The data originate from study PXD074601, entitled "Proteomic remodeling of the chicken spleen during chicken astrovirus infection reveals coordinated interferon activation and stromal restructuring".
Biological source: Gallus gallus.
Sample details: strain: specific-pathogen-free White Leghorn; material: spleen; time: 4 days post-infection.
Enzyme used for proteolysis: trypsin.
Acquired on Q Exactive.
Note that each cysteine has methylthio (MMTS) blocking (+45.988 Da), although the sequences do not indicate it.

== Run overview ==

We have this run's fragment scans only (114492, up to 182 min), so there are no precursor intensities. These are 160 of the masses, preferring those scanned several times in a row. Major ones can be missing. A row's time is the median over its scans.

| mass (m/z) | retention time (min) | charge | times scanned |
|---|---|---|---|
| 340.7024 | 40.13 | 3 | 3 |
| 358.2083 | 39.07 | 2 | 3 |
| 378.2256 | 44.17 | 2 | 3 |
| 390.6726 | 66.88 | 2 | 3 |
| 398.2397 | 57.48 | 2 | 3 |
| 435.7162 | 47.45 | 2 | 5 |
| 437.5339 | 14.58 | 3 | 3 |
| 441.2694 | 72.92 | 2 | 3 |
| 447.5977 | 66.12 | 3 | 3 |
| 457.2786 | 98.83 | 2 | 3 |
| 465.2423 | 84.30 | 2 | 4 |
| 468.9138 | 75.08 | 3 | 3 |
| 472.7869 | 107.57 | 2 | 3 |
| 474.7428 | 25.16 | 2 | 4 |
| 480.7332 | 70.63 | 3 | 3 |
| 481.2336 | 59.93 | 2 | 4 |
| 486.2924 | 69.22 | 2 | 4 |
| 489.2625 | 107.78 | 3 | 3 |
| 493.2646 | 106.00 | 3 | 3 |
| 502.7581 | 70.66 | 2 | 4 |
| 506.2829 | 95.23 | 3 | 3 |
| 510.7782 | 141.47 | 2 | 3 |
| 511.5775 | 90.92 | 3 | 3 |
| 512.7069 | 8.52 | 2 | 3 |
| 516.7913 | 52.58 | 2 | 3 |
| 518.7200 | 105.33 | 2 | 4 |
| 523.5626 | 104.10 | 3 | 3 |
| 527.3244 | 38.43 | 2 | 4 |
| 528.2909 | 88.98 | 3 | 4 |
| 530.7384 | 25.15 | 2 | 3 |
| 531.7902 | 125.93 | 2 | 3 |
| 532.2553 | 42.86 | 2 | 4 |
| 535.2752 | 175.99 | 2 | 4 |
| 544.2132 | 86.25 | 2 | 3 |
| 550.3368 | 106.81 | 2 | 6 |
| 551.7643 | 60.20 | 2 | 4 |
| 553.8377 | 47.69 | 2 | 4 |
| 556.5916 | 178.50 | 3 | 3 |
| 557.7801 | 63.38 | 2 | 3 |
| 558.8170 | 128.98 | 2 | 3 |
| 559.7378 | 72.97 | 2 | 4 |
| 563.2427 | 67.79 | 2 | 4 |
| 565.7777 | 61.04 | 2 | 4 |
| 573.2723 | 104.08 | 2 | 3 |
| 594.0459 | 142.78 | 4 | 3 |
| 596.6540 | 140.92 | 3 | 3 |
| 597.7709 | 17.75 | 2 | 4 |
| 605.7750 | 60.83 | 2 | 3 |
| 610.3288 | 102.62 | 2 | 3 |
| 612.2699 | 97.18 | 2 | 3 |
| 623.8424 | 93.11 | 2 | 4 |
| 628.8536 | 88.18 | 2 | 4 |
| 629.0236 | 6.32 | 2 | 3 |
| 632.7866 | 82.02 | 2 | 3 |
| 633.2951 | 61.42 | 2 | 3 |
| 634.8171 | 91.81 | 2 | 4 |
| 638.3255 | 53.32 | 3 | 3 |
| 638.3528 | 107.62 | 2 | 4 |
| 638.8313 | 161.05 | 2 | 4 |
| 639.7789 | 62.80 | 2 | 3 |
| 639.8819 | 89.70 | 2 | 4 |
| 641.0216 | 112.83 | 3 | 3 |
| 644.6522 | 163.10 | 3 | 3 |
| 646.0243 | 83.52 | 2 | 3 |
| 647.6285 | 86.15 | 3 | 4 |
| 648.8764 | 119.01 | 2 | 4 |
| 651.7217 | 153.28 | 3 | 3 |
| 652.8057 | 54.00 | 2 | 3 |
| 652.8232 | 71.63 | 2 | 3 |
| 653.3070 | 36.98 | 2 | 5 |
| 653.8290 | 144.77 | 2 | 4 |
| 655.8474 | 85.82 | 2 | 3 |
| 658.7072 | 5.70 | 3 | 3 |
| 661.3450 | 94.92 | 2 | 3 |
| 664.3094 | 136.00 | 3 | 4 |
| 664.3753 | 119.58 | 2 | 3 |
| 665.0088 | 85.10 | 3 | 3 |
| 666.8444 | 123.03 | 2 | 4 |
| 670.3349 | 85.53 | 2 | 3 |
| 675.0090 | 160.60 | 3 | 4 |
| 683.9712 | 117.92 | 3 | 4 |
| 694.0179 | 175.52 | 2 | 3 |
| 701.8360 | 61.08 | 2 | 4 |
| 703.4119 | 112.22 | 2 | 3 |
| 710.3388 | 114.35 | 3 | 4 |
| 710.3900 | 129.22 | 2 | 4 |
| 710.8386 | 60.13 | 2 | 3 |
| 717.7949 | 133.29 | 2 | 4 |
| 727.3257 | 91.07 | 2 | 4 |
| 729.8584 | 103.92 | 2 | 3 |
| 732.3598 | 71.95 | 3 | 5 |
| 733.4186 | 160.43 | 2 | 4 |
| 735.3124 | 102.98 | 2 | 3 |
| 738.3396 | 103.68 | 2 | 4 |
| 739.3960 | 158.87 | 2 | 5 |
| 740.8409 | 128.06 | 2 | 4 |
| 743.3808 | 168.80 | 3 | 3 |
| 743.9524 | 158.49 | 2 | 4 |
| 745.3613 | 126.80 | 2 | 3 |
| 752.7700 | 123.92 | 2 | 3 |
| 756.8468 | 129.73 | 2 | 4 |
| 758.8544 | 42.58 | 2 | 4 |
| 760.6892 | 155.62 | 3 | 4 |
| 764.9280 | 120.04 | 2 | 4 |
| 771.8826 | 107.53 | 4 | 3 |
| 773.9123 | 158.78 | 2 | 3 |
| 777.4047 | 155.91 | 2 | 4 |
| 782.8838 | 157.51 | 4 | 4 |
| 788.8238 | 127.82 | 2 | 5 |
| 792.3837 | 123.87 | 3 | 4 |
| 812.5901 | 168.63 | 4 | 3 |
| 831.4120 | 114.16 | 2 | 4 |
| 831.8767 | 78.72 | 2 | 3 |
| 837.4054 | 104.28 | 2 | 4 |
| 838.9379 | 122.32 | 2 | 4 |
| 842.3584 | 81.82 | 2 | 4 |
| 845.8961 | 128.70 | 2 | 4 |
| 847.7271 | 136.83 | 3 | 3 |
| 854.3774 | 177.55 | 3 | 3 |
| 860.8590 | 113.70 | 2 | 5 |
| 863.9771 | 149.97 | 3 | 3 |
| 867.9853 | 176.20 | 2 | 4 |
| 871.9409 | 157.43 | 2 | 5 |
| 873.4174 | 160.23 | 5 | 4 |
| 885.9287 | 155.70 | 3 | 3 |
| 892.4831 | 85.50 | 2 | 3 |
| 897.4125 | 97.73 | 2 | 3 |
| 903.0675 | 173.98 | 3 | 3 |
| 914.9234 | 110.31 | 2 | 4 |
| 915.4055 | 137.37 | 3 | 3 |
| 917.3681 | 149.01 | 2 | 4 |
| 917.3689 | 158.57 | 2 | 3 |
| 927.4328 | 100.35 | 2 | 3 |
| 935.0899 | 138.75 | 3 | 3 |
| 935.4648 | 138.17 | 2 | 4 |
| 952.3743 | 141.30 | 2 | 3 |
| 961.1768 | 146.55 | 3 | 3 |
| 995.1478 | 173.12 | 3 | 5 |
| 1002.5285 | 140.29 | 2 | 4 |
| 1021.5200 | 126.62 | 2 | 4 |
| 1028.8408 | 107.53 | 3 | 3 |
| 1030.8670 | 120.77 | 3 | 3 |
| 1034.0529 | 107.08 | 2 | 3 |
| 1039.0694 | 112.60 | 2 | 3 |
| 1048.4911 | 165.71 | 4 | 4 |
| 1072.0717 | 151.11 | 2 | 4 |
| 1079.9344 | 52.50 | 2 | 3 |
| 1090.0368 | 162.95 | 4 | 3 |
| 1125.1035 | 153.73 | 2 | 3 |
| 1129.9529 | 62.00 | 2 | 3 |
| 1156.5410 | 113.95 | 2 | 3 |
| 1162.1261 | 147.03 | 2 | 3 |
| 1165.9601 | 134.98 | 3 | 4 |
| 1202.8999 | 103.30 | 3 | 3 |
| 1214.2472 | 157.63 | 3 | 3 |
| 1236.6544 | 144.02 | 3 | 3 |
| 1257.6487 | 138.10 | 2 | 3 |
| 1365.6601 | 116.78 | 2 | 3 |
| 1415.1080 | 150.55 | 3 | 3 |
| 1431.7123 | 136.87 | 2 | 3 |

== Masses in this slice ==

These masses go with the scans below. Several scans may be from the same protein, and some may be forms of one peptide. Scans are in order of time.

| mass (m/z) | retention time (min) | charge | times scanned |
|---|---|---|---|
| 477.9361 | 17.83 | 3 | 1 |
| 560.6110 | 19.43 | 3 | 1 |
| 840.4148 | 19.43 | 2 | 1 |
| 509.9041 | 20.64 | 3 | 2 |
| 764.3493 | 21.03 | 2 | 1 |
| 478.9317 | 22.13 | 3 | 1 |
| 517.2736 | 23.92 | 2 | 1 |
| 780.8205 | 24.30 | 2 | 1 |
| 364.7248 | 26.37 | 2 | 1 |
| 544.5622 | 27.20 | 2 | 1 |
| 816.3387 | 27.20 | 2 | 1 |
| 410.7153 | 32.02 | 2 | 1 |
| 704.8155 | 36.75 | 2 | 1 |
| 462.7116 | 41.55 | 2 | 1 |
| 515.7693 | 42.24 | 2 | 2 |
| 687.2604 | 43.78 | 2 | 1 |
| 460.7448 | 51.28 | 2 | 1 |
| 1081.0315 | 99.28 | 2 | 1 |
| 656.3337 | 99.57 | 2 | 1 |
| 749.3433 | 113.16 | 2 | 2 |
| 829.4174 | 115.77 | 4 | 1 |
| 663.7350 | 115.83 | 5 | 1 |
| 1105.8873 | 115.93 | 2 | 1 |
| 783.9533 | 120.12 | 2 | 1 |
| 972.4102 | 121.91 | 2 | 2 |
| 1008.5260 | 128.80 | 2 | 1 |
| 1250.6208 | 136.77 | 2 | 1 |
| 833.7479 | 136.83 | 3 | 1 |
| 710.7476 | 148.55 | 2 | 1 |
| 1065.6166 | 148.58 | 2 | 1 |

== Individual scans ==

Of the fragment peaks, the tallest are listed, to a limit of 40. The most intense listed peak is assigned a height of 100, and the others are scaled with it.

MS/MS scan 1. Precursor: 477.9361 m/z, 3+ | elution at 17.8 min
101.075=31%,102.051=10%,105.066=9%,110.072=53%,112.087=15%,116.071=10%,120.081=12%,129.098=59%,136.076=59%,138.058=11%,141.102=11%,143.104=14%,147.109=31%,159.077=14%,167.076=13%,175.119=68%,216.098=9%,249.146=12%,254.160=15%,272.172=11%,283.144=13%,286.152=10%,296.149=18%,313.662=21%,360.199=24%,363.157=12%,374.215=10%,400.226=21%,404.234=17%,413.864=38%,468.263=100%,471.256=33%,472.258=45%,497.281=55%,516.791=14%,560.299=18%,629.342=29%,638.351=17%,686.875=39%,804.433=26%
Candidate: RRPPQTAQPPQR
Chance of being right: 99%
Protein: Disintegrin and metalloproteinase domain-containing protein 10 (RCJMB04_3a19, Q5F458)
Annotation:
y1: 175.119
y3: 400.226
y4: 497.281
y4(2+): 249.146
y10(2+): 560.299
y11(2+): 638.351
b4(2+): 254.160
b7(2+): 404.234
b8(2+): 468.263
b9(2+): 516.791
b11(2+): 629.342
y2-NH3: 286.152
b6-NH3(2+): 360.199
parent-NH3(3+): 472.258
imm. R-NH3: 112.087

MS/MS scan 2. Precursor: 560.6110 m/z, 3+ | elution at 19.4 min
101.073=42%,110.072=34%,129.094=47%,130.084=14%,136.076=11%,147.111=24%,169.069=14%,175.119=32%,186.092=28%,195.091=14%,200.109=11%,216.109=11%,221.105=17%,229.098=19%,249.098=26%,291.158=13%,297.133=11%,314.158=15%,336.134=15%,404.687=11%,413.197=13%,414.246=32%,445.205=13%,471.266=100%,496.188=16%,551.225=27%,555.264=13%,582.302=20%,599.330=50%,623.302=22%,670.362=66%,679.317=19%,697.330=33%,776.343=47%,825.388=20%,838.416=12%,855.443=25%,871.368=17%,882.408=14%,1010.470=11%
Candidate: NTSHGTVQGQAQGPAAR
Chance of being right: 99%
Protein: Acylphosphatase-1 (ACYP1, P07032)
Annotation:
y1: 175.119
y4: 414.246
y5: 471.266
y6: 599.330
y7: 670.362
y9: 855.443
b7: 697.330
b8: 825.388
b8(2+): 413.197
b9: 882.408
b10: 1010.470
y6-NH3: 582.302
y9-NH3: 838.416
b7-H2O: 679.317
b8-NH3(2+): 404.687
imm. H: 110.072

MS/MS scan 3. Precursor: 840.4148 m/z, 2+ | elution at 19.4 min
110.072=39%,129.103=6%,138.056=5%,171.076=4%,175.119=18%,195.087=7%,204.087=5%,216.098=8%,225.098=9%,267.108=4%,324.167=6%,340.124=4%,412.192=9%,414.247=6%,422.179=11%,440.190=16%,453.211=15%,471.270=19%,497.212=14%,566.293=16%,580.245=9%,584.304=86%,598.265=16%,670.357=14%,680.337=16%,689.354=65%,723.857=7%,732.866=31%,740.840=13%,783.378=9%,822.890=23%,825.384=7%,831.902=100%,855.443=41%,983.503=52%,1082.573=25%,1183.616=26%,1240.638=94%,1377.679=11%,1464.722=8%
The same neutral mass as scan 2, in a different charge state and at about the same time. Shared peaks include that scan's b8, y1, y4, y5, y7 and y9.
Candidate: NTSHGTVQGQAQGPAAR
Chance of being right: 99%
Protein: Acylphosphatase-1 (ACYP1, P07032)
Annotation:
y1: 175.119
y4: 414.247
y5: 471.270
y7: 670.357
y9: 855.443
y10: 983.503
y11: 1082.573
y12: 1183.616
y13: 1240.638
y14: 1377.679
y14(2+): 689.354
y15: 1464.722
y15(2+): 732.866
y16(2+): 783.378
b2: 216.098
b4: 440.190
b5: 497.212
b6: 598.265
b8: 825.384
y14-H2O(2+): 680.337
y15-H2O(2+): 723.857
b4-H2O: 422.179
b6-H2O: 580.245
a4: 412.192
parent-NH3(2+): 831.902
HG internal: 195.087
SH internal: 225.098
imm. H: 110.072

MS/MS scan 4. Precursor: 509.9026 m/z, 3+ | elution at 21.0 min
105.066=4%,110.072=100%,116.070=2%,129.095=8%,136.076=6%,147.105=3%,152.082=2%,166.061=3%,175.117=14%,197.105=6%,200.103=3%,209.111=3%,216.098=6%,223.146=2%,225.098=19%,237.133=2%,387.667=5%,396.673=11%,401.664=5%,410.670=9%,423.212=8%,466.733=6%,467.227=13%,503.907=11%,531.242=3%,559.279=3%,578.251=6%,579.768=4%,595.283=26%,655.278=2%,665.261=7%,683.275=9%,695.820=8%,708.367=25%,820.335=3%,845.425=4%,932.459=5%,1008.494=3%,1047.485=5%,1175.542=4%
Candidate: HSQQDSHIQYER
Chance of being right: 99%
Protein: Ciliary neurotrophic factor receptor subunit alpha (CNTFR, P51641)
Annotation:
y1: 175.117
y3: 467.227
y4: 595.283
y5: 708.367
y6: 845.425
y6(2+): 423.212
y7: 932.459
y7(2+): 466.733
y8: 1047.485
y9: 1175.542
y11(2+): 695.820
b2: 225.098
b6: 683.275
b7: 820.335
b7(2+): 410.670
b9(2+): 531.242
y4-NH3: 578.251
y9-NH3(2+): 579.768
b6-H2O: 665.261
b7-H2O(2+): 401.664
a2: 197.105
a6: 655.278
SQ internal: 216.098
imm. H: 110.072
imm. Y: 136.076

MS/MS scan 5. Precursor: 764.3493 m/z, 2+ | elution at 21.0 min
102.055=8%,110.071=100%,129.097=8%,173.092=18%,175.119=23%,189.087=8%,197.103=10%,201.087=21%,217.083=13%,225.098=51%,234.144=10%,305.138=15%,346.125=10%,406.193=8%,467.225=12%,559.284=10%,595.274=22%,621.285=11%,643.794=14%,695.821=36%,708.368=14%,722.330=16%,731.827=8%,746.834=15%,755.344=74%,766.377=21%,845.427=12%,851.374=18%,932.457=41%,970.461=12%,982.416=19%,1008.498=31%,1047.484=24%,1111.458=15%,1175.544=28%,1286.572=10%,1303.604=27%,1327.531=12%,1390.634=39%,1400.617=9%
The same neutral mass as scan 4, in a different charge state and at about the same time. Shared peaks include that scan's y1, y3, y5, y6, y7, y8, y9 and y11(2+).
Candidate: HSQQDSHIQYER
Chance of being right: 99%
Protein: Ciliary neurotrophic factor receptor subunit alpha (CNTFR, P51641)
Annotation:
y1: 175.119
y3: 467.225
y5: 708.368
y6: 845.427
y7: 932.457
y8: 1047.484
y9: 1175.544
y10: 1303.604
y11: 1390.634
y11(2+): 695.821
b2: 225.098
y10-NH3: 1286.572
y10-NH3(2+): 643.794
a2: 197.103
parent-H2O(2+): 755.344
imm. E: 102.055
imm. H: 110.071
Probable second peptide in the scan: AESEEMETSQGDSK [z=2] - b2 201.087, y2 234.144, y4 406.193, y6 621.285, y7 722.330, y8 851.374, y9 982.416, y10 1111.458, y12 1327.531

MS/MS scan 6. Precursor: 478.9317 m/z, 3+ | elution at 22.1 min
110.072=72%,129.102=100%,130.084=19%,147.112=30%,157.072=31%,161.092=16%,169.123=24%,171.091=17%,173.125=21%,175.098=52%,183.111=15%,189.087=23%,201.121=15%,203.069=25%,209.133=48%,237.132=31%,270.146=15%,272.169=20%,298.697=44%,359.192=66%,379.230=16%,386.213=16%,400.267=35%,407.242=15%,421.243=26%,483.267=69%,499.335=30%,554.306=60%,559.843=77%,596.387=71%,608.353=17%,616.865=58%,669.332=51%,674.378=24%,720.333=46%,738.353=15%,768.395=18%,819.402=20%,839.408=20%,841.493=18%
Candidate: SDNPRPATPVKPR
Chance of being right: 99%
Protein: CD99 molecule (chicken D blood group) (CD99, A0A3Q3A7M3)
Annotation:
y2: 272.169
y3: 400.267
y4: 499.335
y5: 596.387
y5(2+): 298.697
y10(2+): 559.843
y11(2+): 616.865
y12(2+): 674.378
b2: 203.069
b7: 738.353
b8: 839.408
y11-NH3(2+): 608.353
PAT internal: 270.146

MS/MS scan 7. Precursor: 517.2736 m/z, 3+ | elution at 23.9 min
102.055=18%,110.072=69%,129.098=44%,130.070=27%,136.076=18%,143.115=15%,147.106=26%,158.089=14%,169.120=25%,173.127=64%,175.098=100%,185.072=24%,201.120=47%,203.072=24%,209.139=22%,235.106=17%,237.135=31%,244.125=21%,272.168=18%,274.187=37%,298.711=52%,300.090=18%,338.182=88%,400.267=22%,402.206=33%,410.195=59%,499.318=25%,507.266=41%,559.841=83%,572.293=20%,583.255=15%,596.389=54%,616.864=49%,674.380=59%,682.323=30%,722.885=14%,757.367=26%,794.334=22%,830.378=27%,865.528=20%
Against scan 6, the neutral mass is about 115.03 Da heavier. Recurring here: that scan's y2, y3, y5, y10(2+), y11(2+) and y12(2+).
Candidate: DSDNPRPATPVKPR
Chance of being right: 99%
Protein: CD99 molecule (chicken D blood group) (CD99, A0A3Q3A7M3)
Annotation:
y2: 272.168
y3: 400.267
y5: 596.389
y8: 865.528
y10(2+): 559.841
y11(2+): 616.864
y12(2+): 674.380

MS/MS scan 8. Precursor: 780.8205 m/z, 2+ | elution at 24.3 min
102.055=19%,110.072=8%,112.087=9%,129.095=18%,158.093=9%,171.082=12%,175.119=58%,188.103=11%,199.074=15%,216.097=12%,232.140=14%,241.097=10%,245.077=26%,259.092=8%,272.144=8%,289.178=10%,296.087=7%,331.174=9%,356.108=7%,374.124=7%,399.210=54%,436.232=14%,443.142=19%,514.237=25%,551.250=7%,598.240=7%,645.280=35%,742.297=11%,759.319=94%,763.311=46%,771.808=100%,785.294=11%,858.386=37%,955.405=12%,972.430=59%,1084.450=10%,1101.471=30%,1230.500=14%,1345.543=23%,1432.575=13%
Candidate: QSDEENVNMDSHR
Chance of being right: 99%
Protein: a variant or close relative of CD99 molecule (chicken D blood group) (CD99, A0A3Q3A7M3)
Annotation:
y1: 175.119
y3: 399.210
y4: 514.237
y5: 645.280
y6: 759.319
y7: 858.386
y8: 972.430
y9: 1101.471
y11: 1345.543
y12: 1432.575
b2: 216.097
y1-NH3: 158.093
y6-NH3: 742.297
y8-NH3: 955.405
y9-NH3: 1084.450
b2-NH3: 199.074
b4-NH3: 443.142
b7-NH3: 785.294
a2: 188.103
parent-H2O(2+): 771.808
DE internal: 245.077
EE internal: 259.092
imm. E: 102.055
imm. H: 110.072
imm. R-NH3: 112.087

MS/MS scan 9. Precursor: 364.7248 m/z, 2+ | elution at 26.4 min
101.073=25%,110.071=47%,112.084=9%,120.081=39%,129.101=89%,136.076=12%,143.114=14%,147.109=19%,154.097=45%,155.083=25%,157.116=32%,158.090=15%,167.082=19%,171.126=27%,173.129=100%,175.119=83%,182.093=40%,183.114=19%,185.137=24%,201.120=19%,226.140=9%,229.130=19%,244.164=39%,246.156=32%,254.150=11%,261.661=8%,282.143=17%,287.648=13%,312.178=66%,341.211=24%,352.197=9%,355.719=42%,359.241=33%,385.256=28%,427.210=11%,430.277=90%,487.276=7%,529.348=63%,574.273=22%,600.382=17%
Candidate: QAVAIAR
Chance of being right: 99%
Protein: Transporter associated with antigen presentation 1 (TAP1, Q5ZFP5)
Annotation:
y1: 175.119
y2: 246.156
y3: 359.241
y4: 430.277
y5: 529.348
y6: 600.382
y1-NH3: 158.090
y2-NH3: 229.130
b2-H2O: 182.093
b3-NH3: 282.143
b4-H2O: 352.197
a1: 101.073
parent-H2O(2+): 355.719

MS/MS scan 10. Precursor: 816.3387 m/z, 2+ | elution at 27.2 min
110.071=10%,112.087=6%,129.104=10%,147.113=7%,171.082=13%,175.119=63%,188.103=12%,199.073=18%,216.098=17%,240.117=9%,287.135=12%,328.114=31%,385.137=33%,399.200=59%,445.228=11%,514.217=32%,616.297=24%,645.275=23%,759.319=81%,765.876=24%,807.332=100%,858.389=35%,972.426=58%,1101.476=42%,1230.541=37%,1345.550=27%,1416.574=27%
Candidate: QSADEENVNMDSHR
Chance of being right: 99%
Protein: CD99 molecule (chicken D blood group) (CD99, A0A3Q3A7M3)
Annotation:
y1: 175.119
y5: 645.275
y6: 759.319
y7: 858.389
y8: 972.426
y9: 1101.476
y11: 1345.550
y12: 1416.574
b2: 216.098
b3: 287.135
b2-NH3: 199.073
b4-NH3: 385.137
a2: 188.103
parent-H2O(2+): 807.332
imm. H: 110.071
imm. R-NH3: 112.087

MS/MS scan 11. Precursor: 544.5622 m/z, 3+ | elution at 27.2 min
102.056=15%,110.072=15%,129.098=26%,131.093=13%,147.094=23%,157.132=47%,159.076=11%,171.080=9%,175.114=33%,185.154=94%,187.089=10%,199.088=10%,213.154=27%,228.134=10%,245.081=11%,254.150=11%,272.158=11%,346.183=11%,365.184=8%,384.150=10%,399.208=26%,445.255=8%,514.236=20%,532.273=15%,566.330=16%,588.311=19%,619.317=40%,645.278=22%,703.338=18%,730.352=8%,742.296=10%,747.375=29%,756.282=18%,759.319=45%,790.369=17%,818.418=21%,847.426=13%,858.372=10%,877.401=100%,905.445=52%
Same neutral mass as scan 10, at another charge and at about the same time. Recurring here: that scan's y5, y6 and y7.
Candidate: QSADEENVNMDSHR
Chance of being right: 90%
Protein: CD99 molecule (chicken D blood group) (CD99, A0A3Q3A7M3)
Annotation:
y3: 399.208
y4: 514.236
y5: 645.278
y6: 759.319
y7: 858.372
y6-NH3: 742.296
b4-H2O: 384.150
b7-H2O: 756.282
imm. E: 102.056
imm. H: 110.072

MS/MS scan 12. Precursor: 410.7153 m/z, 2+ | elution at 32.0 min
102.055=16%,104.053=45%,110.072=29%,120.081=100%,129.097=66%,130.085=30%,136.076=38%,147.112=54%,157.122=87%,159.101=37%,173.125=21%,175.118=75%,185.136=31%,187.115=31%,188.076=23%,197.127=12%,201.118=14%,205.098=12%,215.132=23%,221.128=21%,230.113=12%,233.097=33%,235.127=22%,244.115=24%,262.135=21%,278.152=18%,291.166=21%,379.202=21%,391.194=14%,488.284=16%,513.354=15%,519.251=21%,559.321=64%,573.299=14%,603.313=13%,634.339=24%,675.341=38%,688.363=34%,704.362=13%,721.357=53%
Candidate: VGADVTMK
Chance of being right: 99%
Protein: Ciliary neurotrophic factor receptor subunit alpha (CNTFR, P51641)
Annotation:
y1: 147.112
y2: 278.152
y3: 379.202
y7: 721.357
y1-NH3: 130.085
imm. M: 104.053

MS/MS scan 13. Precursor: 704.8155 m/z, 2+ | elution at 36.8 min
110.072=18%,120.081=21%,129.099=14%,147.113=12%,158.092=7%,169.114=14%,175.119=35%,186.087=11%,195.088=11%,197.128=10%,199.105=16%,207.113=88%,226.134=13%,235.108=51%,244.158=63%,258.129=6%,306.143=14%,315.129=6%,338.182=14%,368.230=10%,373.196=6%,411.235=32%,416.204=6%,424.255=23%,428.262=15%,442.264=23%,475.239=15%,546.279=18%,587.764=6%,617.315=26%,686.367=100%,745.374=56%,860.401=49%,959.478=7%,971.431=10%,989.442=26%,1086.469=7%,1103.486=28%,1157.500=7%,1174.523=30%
Candidate: SFANEDGAAAHYR
Chance of being right: 99%
Protein: Transporter associated with antigen presentation 1 (TAP1, Q5ZFP5)
Annotation:
y1: 175.119
y2: 338.182
y3: 475.239
y4: 546.279
y5: 617.315
y7: 745.374
y8: 860.401
y9: 989.442
y10: 1103.486
y11: 1174.523
y11(2+): 587.764
b2: 235.108
b3: 306.143
y1-NH3: 158.092
y9-H2O: 971.431
y10-NH3: 1086.469
y11-NH3: 1157.500
a2: 207.113
AN internal: 186.087
ANE internal: 315.129
imm. H: 110.072
imm. F: 120.081

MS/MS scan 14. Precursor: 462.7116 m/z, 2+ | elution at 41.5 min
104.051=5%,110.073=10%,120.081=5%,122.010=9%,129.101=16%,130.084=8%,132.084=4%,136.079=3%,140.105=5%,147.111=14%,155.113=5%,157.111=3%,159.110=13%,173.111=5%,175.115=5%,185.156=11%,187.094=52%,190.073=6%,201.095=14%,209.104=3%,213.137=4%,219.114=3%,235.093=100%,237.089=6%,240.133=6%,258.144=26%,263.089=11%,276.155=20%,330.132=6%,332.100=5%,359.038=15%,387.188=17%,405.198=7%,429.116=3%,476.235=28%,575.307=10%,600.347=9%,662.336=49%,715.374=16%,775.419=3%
Candidate: CLSVAEEK
Chance of being right: 99%
Protein: Tropomyosin 3 (TPM3, A0A8V1AEH6)
Annotation:
y1: 147.111
y2: 276.155
y3: 405.198
y4: 476.235
y5: 575.307
y6: 662.336
y7: 775.419
b2: 263.089
y1-H2O: 129.101
y1-NH3: 130.084
y2-H2O: 258.144
y3-H2O: 387.188
a1: 122.010
a2: 235.093
AEE internal: 330.132

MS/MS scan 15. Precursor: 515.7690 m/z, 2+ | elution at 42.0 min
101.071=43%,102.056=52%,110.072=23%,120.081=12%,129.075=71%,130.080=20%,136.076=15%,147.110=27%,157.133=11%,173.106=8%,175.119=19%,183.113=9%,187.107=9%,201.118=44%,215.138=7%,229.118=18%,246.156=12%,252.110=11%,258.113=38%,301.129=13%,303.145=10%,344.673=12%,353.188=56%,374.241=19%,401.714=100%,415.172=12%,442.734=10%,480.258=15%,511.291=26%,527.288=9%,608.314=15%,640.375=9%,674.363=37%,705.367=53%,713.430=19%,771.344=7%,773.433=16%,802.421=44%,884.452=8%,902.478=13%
Candidate: no peptide assigned

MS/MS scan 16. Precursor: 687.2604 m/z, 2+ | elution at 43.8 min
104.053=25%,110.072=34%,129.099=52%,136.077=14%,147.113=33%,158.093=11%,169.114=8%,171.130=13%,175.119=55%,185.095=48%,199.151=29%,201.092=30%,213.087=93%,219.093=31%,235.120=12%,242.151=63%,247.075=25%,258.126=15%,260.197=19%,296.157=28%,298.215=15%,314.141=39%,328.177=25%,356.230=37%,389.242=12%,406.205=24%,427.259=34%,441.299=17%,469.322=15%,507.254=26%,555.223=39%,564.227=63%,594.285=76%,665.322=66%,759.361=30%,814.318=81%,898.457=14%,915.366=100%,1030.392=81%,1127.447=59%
Candidate: MDPDTCASTGSSR
Chance of being right: 99%
Protein: Disintegrin and metalloproteinase domain-containing protein 10 (RCJMB04_3a19, Q5F458)
Annotation:
y1: 175.119
y4: 406.205
y5: 507.254
y6: 594.285
y7: 665.322
y8: 814.318
y9: 915.366
y10: 1030.392
y11: 1127.447
y11(2+): 564.227
b2: 247.075
y1-NH3: 158.093
y11-H2O(2+): 555.223
DP internal: 213.087
imm. M: 104.053

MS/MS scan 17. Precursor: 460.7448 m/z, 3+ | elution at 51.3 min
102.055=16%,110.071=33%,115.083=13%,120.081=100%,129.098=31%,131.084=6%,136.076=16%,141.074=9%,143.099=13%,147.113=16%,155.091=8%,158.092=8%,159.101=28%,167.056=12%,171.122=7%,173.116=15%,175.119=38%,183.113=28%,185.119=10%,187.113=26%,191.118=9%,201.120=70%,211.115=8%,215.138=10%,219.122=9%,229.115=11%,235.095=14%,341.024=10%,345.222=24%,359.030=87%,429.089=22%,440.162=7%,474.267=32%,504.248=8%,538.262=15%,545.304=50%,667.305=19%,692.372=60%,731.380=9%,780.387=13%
Candidate: unassigned

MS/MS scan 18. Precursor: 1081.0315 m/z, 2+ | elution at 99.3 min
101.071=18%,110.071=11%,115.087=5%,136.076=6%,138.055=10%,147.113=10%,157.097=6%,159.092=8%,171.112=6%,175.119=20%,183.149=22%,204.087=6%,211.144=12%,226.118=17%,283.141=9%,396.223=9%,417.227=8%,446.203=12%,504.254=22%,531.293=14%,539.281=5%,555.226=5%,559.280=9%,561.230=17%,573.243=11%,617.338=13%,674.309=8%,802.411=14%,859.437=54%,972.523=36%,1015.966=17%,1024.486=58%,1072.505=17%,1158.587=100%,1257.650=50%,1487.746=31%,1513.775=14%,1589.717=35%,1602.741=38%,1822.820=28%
Candidate: LPQGYDTEVGELGGQLSGGQR
Chance of being right: 99%
Protein: Transporter associated with antigen presentation 1 (TAP1, Q5ZFP5)
Annotation:
y1: 175.119
y4: 417.227
y5: 504.254
y6: 617.338
y8: 802.411
y9: 859.437
y10: 972.523
y12: 1158.587
y13: 1257.650
y15: 1487.746
y16: 1602.741
y18: 1822.820
y20(2+): 1024.486
b2: 211.144
b4: 396.223
b5: 559.280
b6: 674.309
y20-NH3(2+): 1015.966
a2: 183.149
a5: 531.293
parent-NH3(2+): 1072.505
VG internal: 157.097
LG internal: 171.112
PQ internal: 226.118
PQG internal: 283.141
PQGY internal: 446.203
PQGYD internal: 561.230
imm. Q: 101.071
imm. Y: 136.076

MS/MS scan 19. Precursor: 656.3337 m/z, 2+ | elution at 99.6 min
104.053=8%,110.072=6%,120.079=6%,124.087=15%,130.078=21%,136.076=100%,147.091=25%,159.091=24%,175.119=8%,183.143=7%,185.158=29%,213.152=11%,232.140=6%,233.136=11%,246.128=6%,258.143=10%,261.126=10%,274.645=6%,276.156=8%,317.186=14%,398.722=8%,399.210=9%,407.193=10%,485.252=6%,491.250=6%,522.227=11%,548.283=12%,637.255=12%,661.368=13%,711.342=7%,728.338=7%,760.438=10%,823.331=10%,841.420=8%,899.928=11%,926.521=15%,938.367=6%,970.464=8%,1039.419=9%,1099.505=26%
Candidate: IVEELQDFYR
Chance of being right: 99%
Protein: Tetraspanin (CD9, A0A8V1A2P5)
Annotation:
y1: 175.119
y3: 485.252
y5: 728.338
y6: 841.420
y7: 970.464
y8: 1099.505
imm. F: 120.079
imm. Y: 136.076

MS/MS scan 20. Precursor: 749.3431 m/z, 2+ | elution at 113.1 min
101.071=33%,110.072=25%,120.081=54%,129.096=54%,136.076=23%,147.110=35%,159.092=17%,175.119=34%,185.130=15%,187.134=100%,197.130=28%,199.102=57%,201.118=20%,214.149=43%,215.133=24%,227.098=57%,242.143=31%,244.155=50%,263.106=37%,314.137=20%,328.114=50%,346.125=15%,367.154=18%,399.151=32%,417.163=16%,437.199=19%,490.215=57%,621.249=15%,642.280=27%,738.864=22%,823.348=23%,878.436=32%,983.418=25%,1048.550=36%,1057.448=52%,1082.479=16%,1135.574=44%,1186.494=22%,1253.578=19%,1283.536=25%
Candidate: TLPESFTTMPCPK
Chance of being right: 99%
Protein: Tetraspanin (CD9, A0A8V1A2P5)
Annotation:
y4: 490.215
y5: 621.249
y7: 823.348
y9: 1057.448
y10: 1186.494
y11: 1283.536
y11(2+): 642.280
b2-H2O: 197.130
SFTT internal: 437.199
imm. F: 120.081

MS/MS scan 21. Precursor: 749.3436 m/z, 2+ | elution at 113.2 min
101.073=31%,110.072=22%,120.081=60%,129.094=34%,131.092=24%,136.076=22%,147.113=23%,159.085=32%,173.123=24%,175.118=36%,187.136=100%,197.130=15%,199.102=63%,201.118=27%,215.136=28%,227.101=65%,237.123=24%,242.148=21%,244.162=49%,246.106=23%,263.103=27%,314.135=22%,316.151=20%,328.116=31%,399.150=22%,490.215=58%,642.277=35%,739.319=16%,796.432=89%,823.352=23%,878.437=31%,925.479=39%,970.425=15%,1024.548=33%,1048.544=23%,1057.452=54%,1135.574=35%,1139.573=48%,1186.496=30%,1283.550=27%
Same precursor as scan 20 and at about the same time. The peaks in common include that scan's y4, y7, y9, y10, y11 and y11(2+).
Candidate: TLPESFTTMPCPK
Chance of being right: 99%
Protein: Tetraspanin (CD9, A0A8V1A2P5)
Annotation:
y1: 147.113
y4: 490.215
y7: 823.352
y8: 970.425
y9: 1057.452
y10: 1186.496
y11: 1283.550
y11(2+): 642.277
b2: 215.136
b2-H2O: 197.130
PES internal: 314.135
imm. F: 120.081

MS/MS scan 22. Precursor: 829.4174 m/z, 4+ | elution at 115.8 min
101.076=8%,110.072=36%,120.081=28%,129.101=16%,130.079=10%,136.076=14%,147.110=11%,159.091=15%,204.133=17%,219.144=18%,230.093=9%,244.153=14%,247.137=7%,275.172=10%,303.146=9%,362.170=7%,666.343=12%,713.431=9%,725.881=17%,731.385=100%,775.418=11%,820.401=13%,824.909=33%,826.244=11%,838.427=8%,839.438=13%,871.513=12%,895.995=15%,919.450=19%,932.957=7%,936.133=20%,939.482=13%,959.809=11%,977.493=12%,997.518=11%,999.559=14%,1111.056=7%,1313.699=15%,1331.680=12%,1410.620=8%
Candidate: YRPLILDQWQHVELSDGTSHTITDAYAGK
Chance of being right: 90%
Protein: Ciliary neurotrophic factor receptor subunit alpha (CNTFR, P51641)
Annotation:
y1: 147.110
y2: 204.133
y3: 275.172
y8: 838.427
y9: 939.482
y18(2+): 932.957
b7: 871.513
b8: 999.559
b10: 1313.699
b11(2+): 725.881
b12(2+): 775.418
b16(2+): 997.518
b24(3+): 936.133
b25(3+): 959.809
y1-H2O: 129.101
b2-NH3: 303.146
b19-H2O(2+): 1111.056
parent-H2O(4+): 824.909
imm. H: 110.072
imm. Y: 136.076
imm. W: 159.091

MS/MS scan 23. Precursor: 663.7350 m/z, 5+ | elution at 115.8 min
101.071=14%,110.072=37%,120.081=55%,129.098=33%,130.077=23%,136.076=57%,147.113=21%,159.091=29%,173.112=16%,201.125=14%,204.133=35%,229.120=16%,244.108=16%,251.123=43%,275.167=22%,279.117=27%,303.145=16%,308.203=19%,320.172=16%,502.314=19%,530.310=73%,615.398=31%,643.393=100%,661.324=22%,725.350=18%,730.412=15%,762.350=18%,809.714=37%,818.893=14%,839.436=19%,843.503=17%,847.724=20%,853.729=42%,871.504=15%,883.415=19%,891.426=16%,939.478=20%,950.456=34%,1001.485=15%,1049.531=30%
Same neutral mass as scan 22, in a different charge state and at about the same time. The peaks in common include that scan's b7, y1, y2 and y9.
Candidate: YRPLILDQWQHVELSDGTSHTITDAYAGK
Chance of being right: 99%
Protein: Ciliary neurotrophic factor receptor subunit alpha (CNTFR, P51641)
Annotation:
y1: 147.113
y2: 204.133
y7: 725.350
y9: 939.478
y13(2+): 661.324
y15(2+): 762.350
y16(2+): 818.893
y17(2+): 883.415
y19(2+): 1001.485
y23(3+): 853.729
y24(3+): 891.426
b2: 320.172
b4: 530.310
b5: 643.393
b7: 871.504
b2-NH3: 303.145
a4: 502.314
a5: 615.398
a7: 843.503
LS internal: 201.125
LD internal: 229.120
imm. Q: 101.071
imm. H: 110.072
imm. Y: 136.076
imm. W: 159.091

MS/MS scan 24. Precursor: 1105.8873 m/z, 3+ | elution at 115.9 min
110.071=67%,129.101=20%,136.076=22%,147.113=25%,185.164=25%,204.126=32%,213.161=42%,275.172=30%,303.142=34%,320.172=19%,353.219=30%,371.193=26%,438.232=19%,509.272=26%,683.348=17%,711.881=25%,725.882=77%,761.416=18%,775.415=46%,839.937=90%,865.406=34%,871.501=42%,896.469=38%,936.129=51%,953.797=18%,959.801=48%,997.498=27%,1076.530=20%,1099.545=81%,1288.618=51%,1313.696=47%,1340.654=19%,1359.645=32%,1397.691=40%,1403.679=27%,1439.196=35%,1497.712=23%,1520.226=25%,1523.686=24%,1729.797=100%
Candidate: YRPLILDQWQHVELSDGTSHTITDAYAGK via the M+1 peak
Chance of being right: 90%
Protein: Ciliary neurotrophic factor receptor subunit alpha (CNTFR, P51641)
Annotation:
y1: 147.113
y3: 275.172
y4: 438.232
y5: 509.272
y10: 1076.530
y15: 1523.686
b2: 320.172
b7: 871.501
b10: 1313.696
b11(2+): 725.882
b12(2+): 775.415
b13(2+): 839.937
b14(2+): 896.469
b16(2+): 997.498
b24(2+): 1403.679
b25(2+): 1439.196
y1-H2O: 129.101
b2-NH3: 303.142
parent-H2O(3+): 1099.545
imm. H: 110.071
imm. Y: 136.076

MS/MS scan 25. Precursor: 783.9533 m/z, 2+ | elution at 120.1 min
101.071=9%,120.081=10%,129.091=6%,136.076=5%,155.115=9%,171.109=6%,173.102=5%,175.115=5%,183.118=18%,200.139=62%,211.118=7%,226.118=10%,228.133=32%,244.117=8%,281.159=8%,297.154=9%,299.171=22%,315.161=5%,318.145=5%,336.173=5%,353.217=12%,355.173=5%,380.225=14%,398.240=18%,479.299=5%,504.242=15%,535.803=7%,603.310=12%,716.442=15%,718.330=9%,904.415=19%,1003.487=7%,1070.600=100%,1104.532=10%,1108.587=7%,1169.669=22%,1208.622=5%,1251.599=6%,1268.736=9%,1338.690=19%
Candidate: QVAVVPQEPLLFAR
Chance of being right: 90%
Protein: Transporter associated with antigen presentation 1 (TAP1, Q5ZFP5)
Annotation:
y6: 716.442
y9: 1070.600
y9(2+): 535.803
y10: 1169.669
y11: 1268.736
b2: 228.133
b3: 299.171
b4: 398.240
b3-H2O: 281.159
b4-H2O: 380.225
b5-H2O: 479.299
a1: 101.071
a2: 200.139
PQ internal: 226.118
imm. F: 120.081
Probable second peptide in the scan: NISFTVWDVGGQDK [z=2] - y5 504.242, y6 603.310, y8 904.415, y9 1003.487, y10 1104.532, y11 1251.599

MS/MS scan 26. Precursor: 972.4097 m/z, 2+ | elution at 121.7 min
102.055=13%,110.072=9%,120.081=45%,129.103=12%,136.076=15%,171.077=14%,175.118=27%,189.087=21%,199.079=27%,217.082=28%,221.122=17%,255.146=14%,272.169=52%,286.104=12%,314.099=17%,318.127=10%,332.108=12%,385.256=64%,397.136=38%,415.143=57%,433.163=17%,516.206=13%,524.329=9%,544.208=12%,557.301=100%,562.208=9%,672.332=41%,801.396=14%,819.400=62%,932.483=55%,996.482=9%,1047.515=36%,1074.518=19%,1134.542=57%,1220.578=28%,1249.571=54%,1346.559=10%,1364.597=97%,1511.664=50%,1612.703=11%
Candidate: ESDTFDDSDLFDGDLPR
Chance of being right: 99%
Protein: CD99 molecule (chicken D blood group) (CD99, A0A3Q3A7M3)
Annotation:
y1: 175.118
y2: 272.169
y3: 385.256
y5: 557.301
y6: 672.332
y7: 819.400
y8: 932.483
y9: 1047.515
y10: 1134.542
y11: 1249.571
y12: 1364.597
y13: 1511.664
y14: 1612.703
b2: 217.082
b3: 332.108
y2-NH3: 255.146
y7-H2O: 801.396
b3-H2O: 314.099
b4-H2O: 415.143
b5-H2O: 562.208
a1: 102.055
a2: 189.087
imm. F: 120.081

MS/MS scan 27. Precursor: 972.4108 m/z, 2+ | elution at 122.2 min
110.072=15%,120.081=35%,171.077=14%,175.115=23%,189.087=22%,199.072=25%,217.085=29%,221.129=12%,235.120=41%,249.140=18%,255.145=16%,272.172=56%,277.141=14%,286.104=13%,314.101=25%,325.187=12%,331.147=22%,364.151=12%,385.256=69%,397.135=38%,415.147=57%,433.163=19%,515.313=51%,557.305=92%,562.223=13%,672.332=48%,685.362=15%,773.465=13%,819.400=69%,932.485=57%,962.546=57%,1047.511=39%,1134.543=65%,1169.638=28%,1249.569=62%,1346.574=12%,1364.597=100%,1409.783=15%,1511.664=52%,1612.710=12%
Same precursor as scan 26. Recurring here: scan 26's y7, y8, y9, y10, y11, y12, y13 and y14.
Candidate: ESDTFDDSDLFDGDLPR
Chance of being right: 99%
Protein: CD99 molecule (chicken D blood group) (CD99, A0A3Q3A7M3)
Annotation:
y2: 272.172
y3: 385.256
y5: 557.305
y6: 672.332
y7: 819.400
y8: 932.485
y9: 1047.511
y10: 1134.543
y11: 1249.569
y12: 1364.597
y13: 1511.664
y14: 1612.710
b2: 217.085
y2-NH3: 255.145
b2-H2O: 199.072
b3-H2O: 314.101
b4-H2O: 415.147
a2: 189.087
DTF internal: 364.151
imm. F: 120.081

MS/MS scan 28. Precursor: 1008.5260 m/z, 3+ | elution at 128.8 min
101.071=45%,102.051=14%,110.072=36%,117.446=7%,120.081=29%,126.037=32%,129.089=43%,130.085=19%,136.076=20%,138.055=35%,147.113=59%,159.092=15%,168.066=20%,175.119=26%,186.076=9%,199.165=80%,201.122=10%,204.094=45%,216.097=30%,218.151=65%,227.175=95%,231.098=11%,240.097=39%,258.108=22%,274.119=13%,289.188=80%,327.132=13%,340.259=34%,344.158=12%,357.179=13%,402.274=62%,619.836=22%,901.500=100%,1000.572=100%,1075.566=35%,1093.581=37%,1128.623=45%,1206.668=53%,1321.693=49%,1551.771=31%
Candidate: ILILDEHTSALDTESQQQVEQEILAAK via the M+1 peak
Chance of being right: 98%
Protein: Transporter associated with antigen presentation 1 (TAP1, Q5ZFP5)
Annotation:
y1: 147.113
y2: 218.151
y3: 289.188
y4: 402.274
y8: 901.500
y9: 1000.572
y10: 1128.623
b2: 227.175
b3: 340.259
b10: 1093.581
b11: 1206.668
b12: 1321.693
b14: 1551.771
y1-NH3: 130.085
y2-NH3: 201.122
y11-H2O(2+): 619.836
b10-H2O: 1075.566
SQ internal: 216.097
TE internal: 231.098
EQ-H2O internal: 240.097
EQ internal: 258.108
SQQ internal: 344.158
QVE internal: 357.179
imm. Q: 101.071
imm. H: 110.072

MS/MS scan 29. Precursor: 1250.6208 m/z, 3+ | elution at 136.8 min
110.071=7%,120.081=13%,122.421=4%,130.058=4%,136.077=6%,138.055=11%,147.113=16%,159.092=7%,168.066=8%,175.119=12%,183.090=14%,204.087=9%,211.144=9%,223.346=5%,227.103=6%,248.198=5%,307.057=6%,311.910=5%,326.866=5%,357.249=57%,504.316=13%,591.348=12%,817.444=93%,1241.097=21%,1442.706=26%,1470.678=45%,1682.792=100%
Candidate: unassigned

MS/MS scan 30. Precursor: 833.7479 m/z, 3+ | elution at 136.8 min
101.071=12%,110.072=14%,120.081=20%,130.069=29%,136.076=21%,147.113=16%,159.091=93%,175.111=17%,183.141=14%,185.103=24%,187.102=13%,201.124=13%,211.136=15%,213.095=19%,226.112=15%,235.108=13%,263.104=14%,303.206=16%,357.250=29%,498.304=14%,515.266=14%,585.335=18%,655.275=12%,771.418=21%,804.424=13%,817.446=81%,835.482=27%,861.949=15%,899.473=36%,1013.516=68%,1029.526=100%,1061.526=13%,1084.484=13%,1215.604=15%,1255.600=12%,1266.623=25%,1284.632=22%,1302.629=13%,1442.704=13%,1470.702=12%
Candidate: RLEVSWQNPSSWPDPESFPLK
Chance of being right: 99%
Protein: Ciliary neurotrophic factor receptor subunit alpha (CNTFR, P51641)
Annotation:
y1: 147.113
y3: 357.250
y7: 817.446
y9: 1029.526
y9(2+): 515.266
y10: 1215.604
y11: 1302.629
b4: 498.304
b5: 585.335
b6: 771.418
b7: 899.473
b8: 1013.516
b11: 1284.632
b12: 1470.702
b11-H2O: 1266.623
SF internal: 235.108
imm. Q: 101.071
imm. F: 120.081
imm. W: 159.091

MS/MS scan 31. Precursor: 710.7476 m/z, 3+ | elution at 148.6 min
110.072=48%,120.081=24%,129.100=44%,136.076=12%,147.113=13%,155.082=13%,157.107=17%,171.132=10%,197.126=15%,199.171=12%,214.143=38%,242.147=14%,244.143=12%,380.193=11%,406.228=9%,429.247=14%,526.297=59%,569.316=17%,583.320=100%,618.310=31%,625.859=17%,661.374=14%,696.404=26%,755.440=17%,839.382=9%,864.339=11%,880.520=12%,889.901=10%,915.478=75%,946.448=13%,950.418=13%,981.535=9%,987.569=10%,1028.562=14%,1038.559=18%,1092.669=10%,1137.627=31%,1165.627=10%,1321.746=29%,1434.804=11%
Candidate: GVSLELRPGEVLALLGPPGAGK
Chance of being right: 99%
Protein: Transporter associated with antigen presentation 1 (TAP1, Q5ZFP5)
Annotation:
y1: 147.113
y5: 429.247
y6: 526.297
y7: 583.320
y8: 696.404
y10: 880.520
y12: 1092.669
y20(2+): 987.569
b7: 755.440
b10: 1038.559
b11: 1137.627
b11(2+): 569.316
b12(2+): 625.859
b13: 1321.746
b13(2+): 661.374
a2: 129.100
PG internal: 155.082
PPGAG internal: 380.193
Probable second peptide in the scan: QLLTDFCTHLPSLPDSTAK [z=3] - b2 242.147, y4 406.228, y6 618.310, y9 915.478, y10 1028.562, y11 1165.627

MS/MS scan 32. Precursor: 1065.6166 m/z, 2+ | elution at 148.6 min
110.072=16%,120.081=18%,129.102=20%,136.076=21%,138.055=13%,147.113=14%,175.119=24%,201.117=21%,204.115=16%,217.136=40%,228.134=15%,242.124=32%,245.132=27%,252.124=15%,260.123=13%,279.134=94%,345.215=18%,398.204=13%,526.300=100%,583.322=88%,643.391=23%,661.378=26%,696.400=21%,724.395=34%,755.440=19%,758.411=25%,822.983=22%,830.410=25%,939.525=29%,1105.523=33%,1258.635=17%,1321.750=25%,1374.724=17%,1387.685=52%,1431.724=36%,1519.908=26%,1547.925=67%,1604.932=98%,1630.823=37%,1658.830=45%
Same neutral mass as scan 31, in a different charge state and at about the same time. Recurring here: scan 31's b7, b13, b13(2+), y1, y6, y7 and y8.
Candidate: GVSLELRPGEVLALLGPPGAGK
Chance of being right: 90%
Protein: Transporter associated with antigen presentation 1 (TAP1, Q5ZFP5)
Annotation:
y1: 147.113
y6: 526.300
y7: 583.322
y8: 696.400
y17(2+): 822.983
b7: 755.440
b13: 1321.750
b13(2+): 661.378
b15: 1547.925
b16: 1604.932
a2: 129.102

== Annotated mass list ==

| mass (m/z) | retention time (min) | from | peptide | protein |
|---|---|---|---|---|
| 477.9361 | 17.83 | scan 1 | RRPPQTAQPPQR | Disintegrin and metalloproteinase domain-containing protein 10 (Q5F458) |
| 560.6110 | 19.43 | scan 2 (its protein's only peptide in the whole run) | NTSHGTVQGQAQGPAAR | ACYP1 (rests on one peptide) |
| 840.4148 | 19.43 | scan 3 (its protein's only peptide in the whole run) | NTSHGTVQGQAQGPAAR | ACYP1 (rests on one peptide) |
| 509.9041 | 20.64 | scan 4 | HSQQDSHIQYER | CNTFR |
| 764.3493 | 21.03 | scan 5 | HSQQDSHIQYER | CNTFR |
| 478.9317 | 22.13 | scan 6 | SDNPRPATPVKPR | CD99 |
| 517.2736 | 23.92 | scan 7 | DSDNPRPATPVKPR | CD99 |
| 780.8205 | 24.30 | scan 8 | QSDEENVNMDSHR | a variant or close relative of CD99 |
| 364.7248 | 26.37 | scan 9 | QAVAIAR | TAP1 |
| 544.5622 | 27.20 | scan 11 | QSADEENVNMDSHR | CD99 |
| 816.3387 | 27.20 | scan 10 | QSADEENVNMDSHR | CD99 |
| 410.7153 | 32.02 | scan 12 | VGADVTMK | CNTFR |
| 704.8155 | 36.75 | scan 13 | SFANEDGAAAHYR | TAP1 |
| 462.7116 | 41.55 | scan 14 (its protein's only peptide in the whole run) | CLSVAEEK | TPM3 (rests on one peptide) |
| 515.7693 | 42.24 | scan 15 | unlabelled | - |
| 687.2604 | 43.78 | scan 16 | MDPDTCASTGSSR | Disintegrin and metalloproteinase domain-containing protein 10 (Q5F458) |
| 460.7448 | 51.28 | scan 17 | unlabelled | - |
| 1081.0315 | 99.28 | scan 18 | LPQGYDTEVGELGGQLSGGQR | TAP1 |
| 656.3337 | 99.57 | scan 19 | IVEELQDFYR | CD9 |
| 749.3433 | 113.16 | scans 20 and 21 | TLPESFTTMPCPK | CD9 |
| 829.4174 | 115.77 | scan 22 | YRPLILDQWQHVELSDGTSHTITDAYAGK | CNTFR |
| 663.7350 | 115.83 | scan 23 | YRPLILDQWQHVELSDGTSHTITDAYAGK | CNTFR |
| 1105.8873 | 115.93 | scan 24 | YRPLILDQWQHVELSDGTSHTITDAYAGK via the M+1 peak | CNTFR |
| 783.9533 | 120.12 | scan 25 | QVAVVPQEPLLFAR | TAP1 |
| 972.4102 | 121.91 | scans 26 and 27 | ESDTFDDSDLFDGDLPR | CD99 |
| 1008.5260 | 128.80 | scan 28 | ILILDEHTSALDTESQQQVEQEILAAK via the M+1 peak | TAP1 |
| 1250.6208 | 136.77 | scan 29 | unlabelled | - |
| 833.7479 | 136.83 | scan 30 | RLEVSWQNPSSWPDPESFPLK | CNTFR |
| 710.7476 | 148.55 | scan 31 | GVSLELRPGEVLALLGPPGAGK | TAP1 |
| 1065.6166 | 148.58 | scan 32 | GVSLELRPGEVLALLGPPGAGK | TAP1 |

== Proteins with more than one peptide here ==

- Scans 1 and 16: 2 peptides of Disintegrin and metalloproteinase domain-containing protein 10 (RCJMB04_3a19, Q5F458). These scans cover residues 603-615 and 724-735 of its 759 residues.
- Scans 4, 5, 12, 22, 23, 24 and 30: 4 peptides of Ciliary neurotrophic factor receptor subunit alpha (CNTFR, P51641). These scans cover residues 24-43, 219-239 and 244-272 of its 362 residues.
- Scans 6, 7, 8, 10, 11, 26 and 27: 5 peptides of CD99 molecule (chicken D blood group) (CD99, A0A3Q3A7M3) or of its close relatives.
- Scans 9, 13, 18, 25, 28, 31 and 32: 6 peptides of Transporter associated with antigen presentation 1 (TAP1, Q5ZFP5). These scans cover residues 209-221, 352-373, 409-422, 456-483 and 491-517 of its 590 residues.
- Scans 19, 20 and 21: 2 peptides of Tetraspanin (CD9, A0A8V1A2P5). These scans cover residues 120-129 and 172-184 of its 229 residues.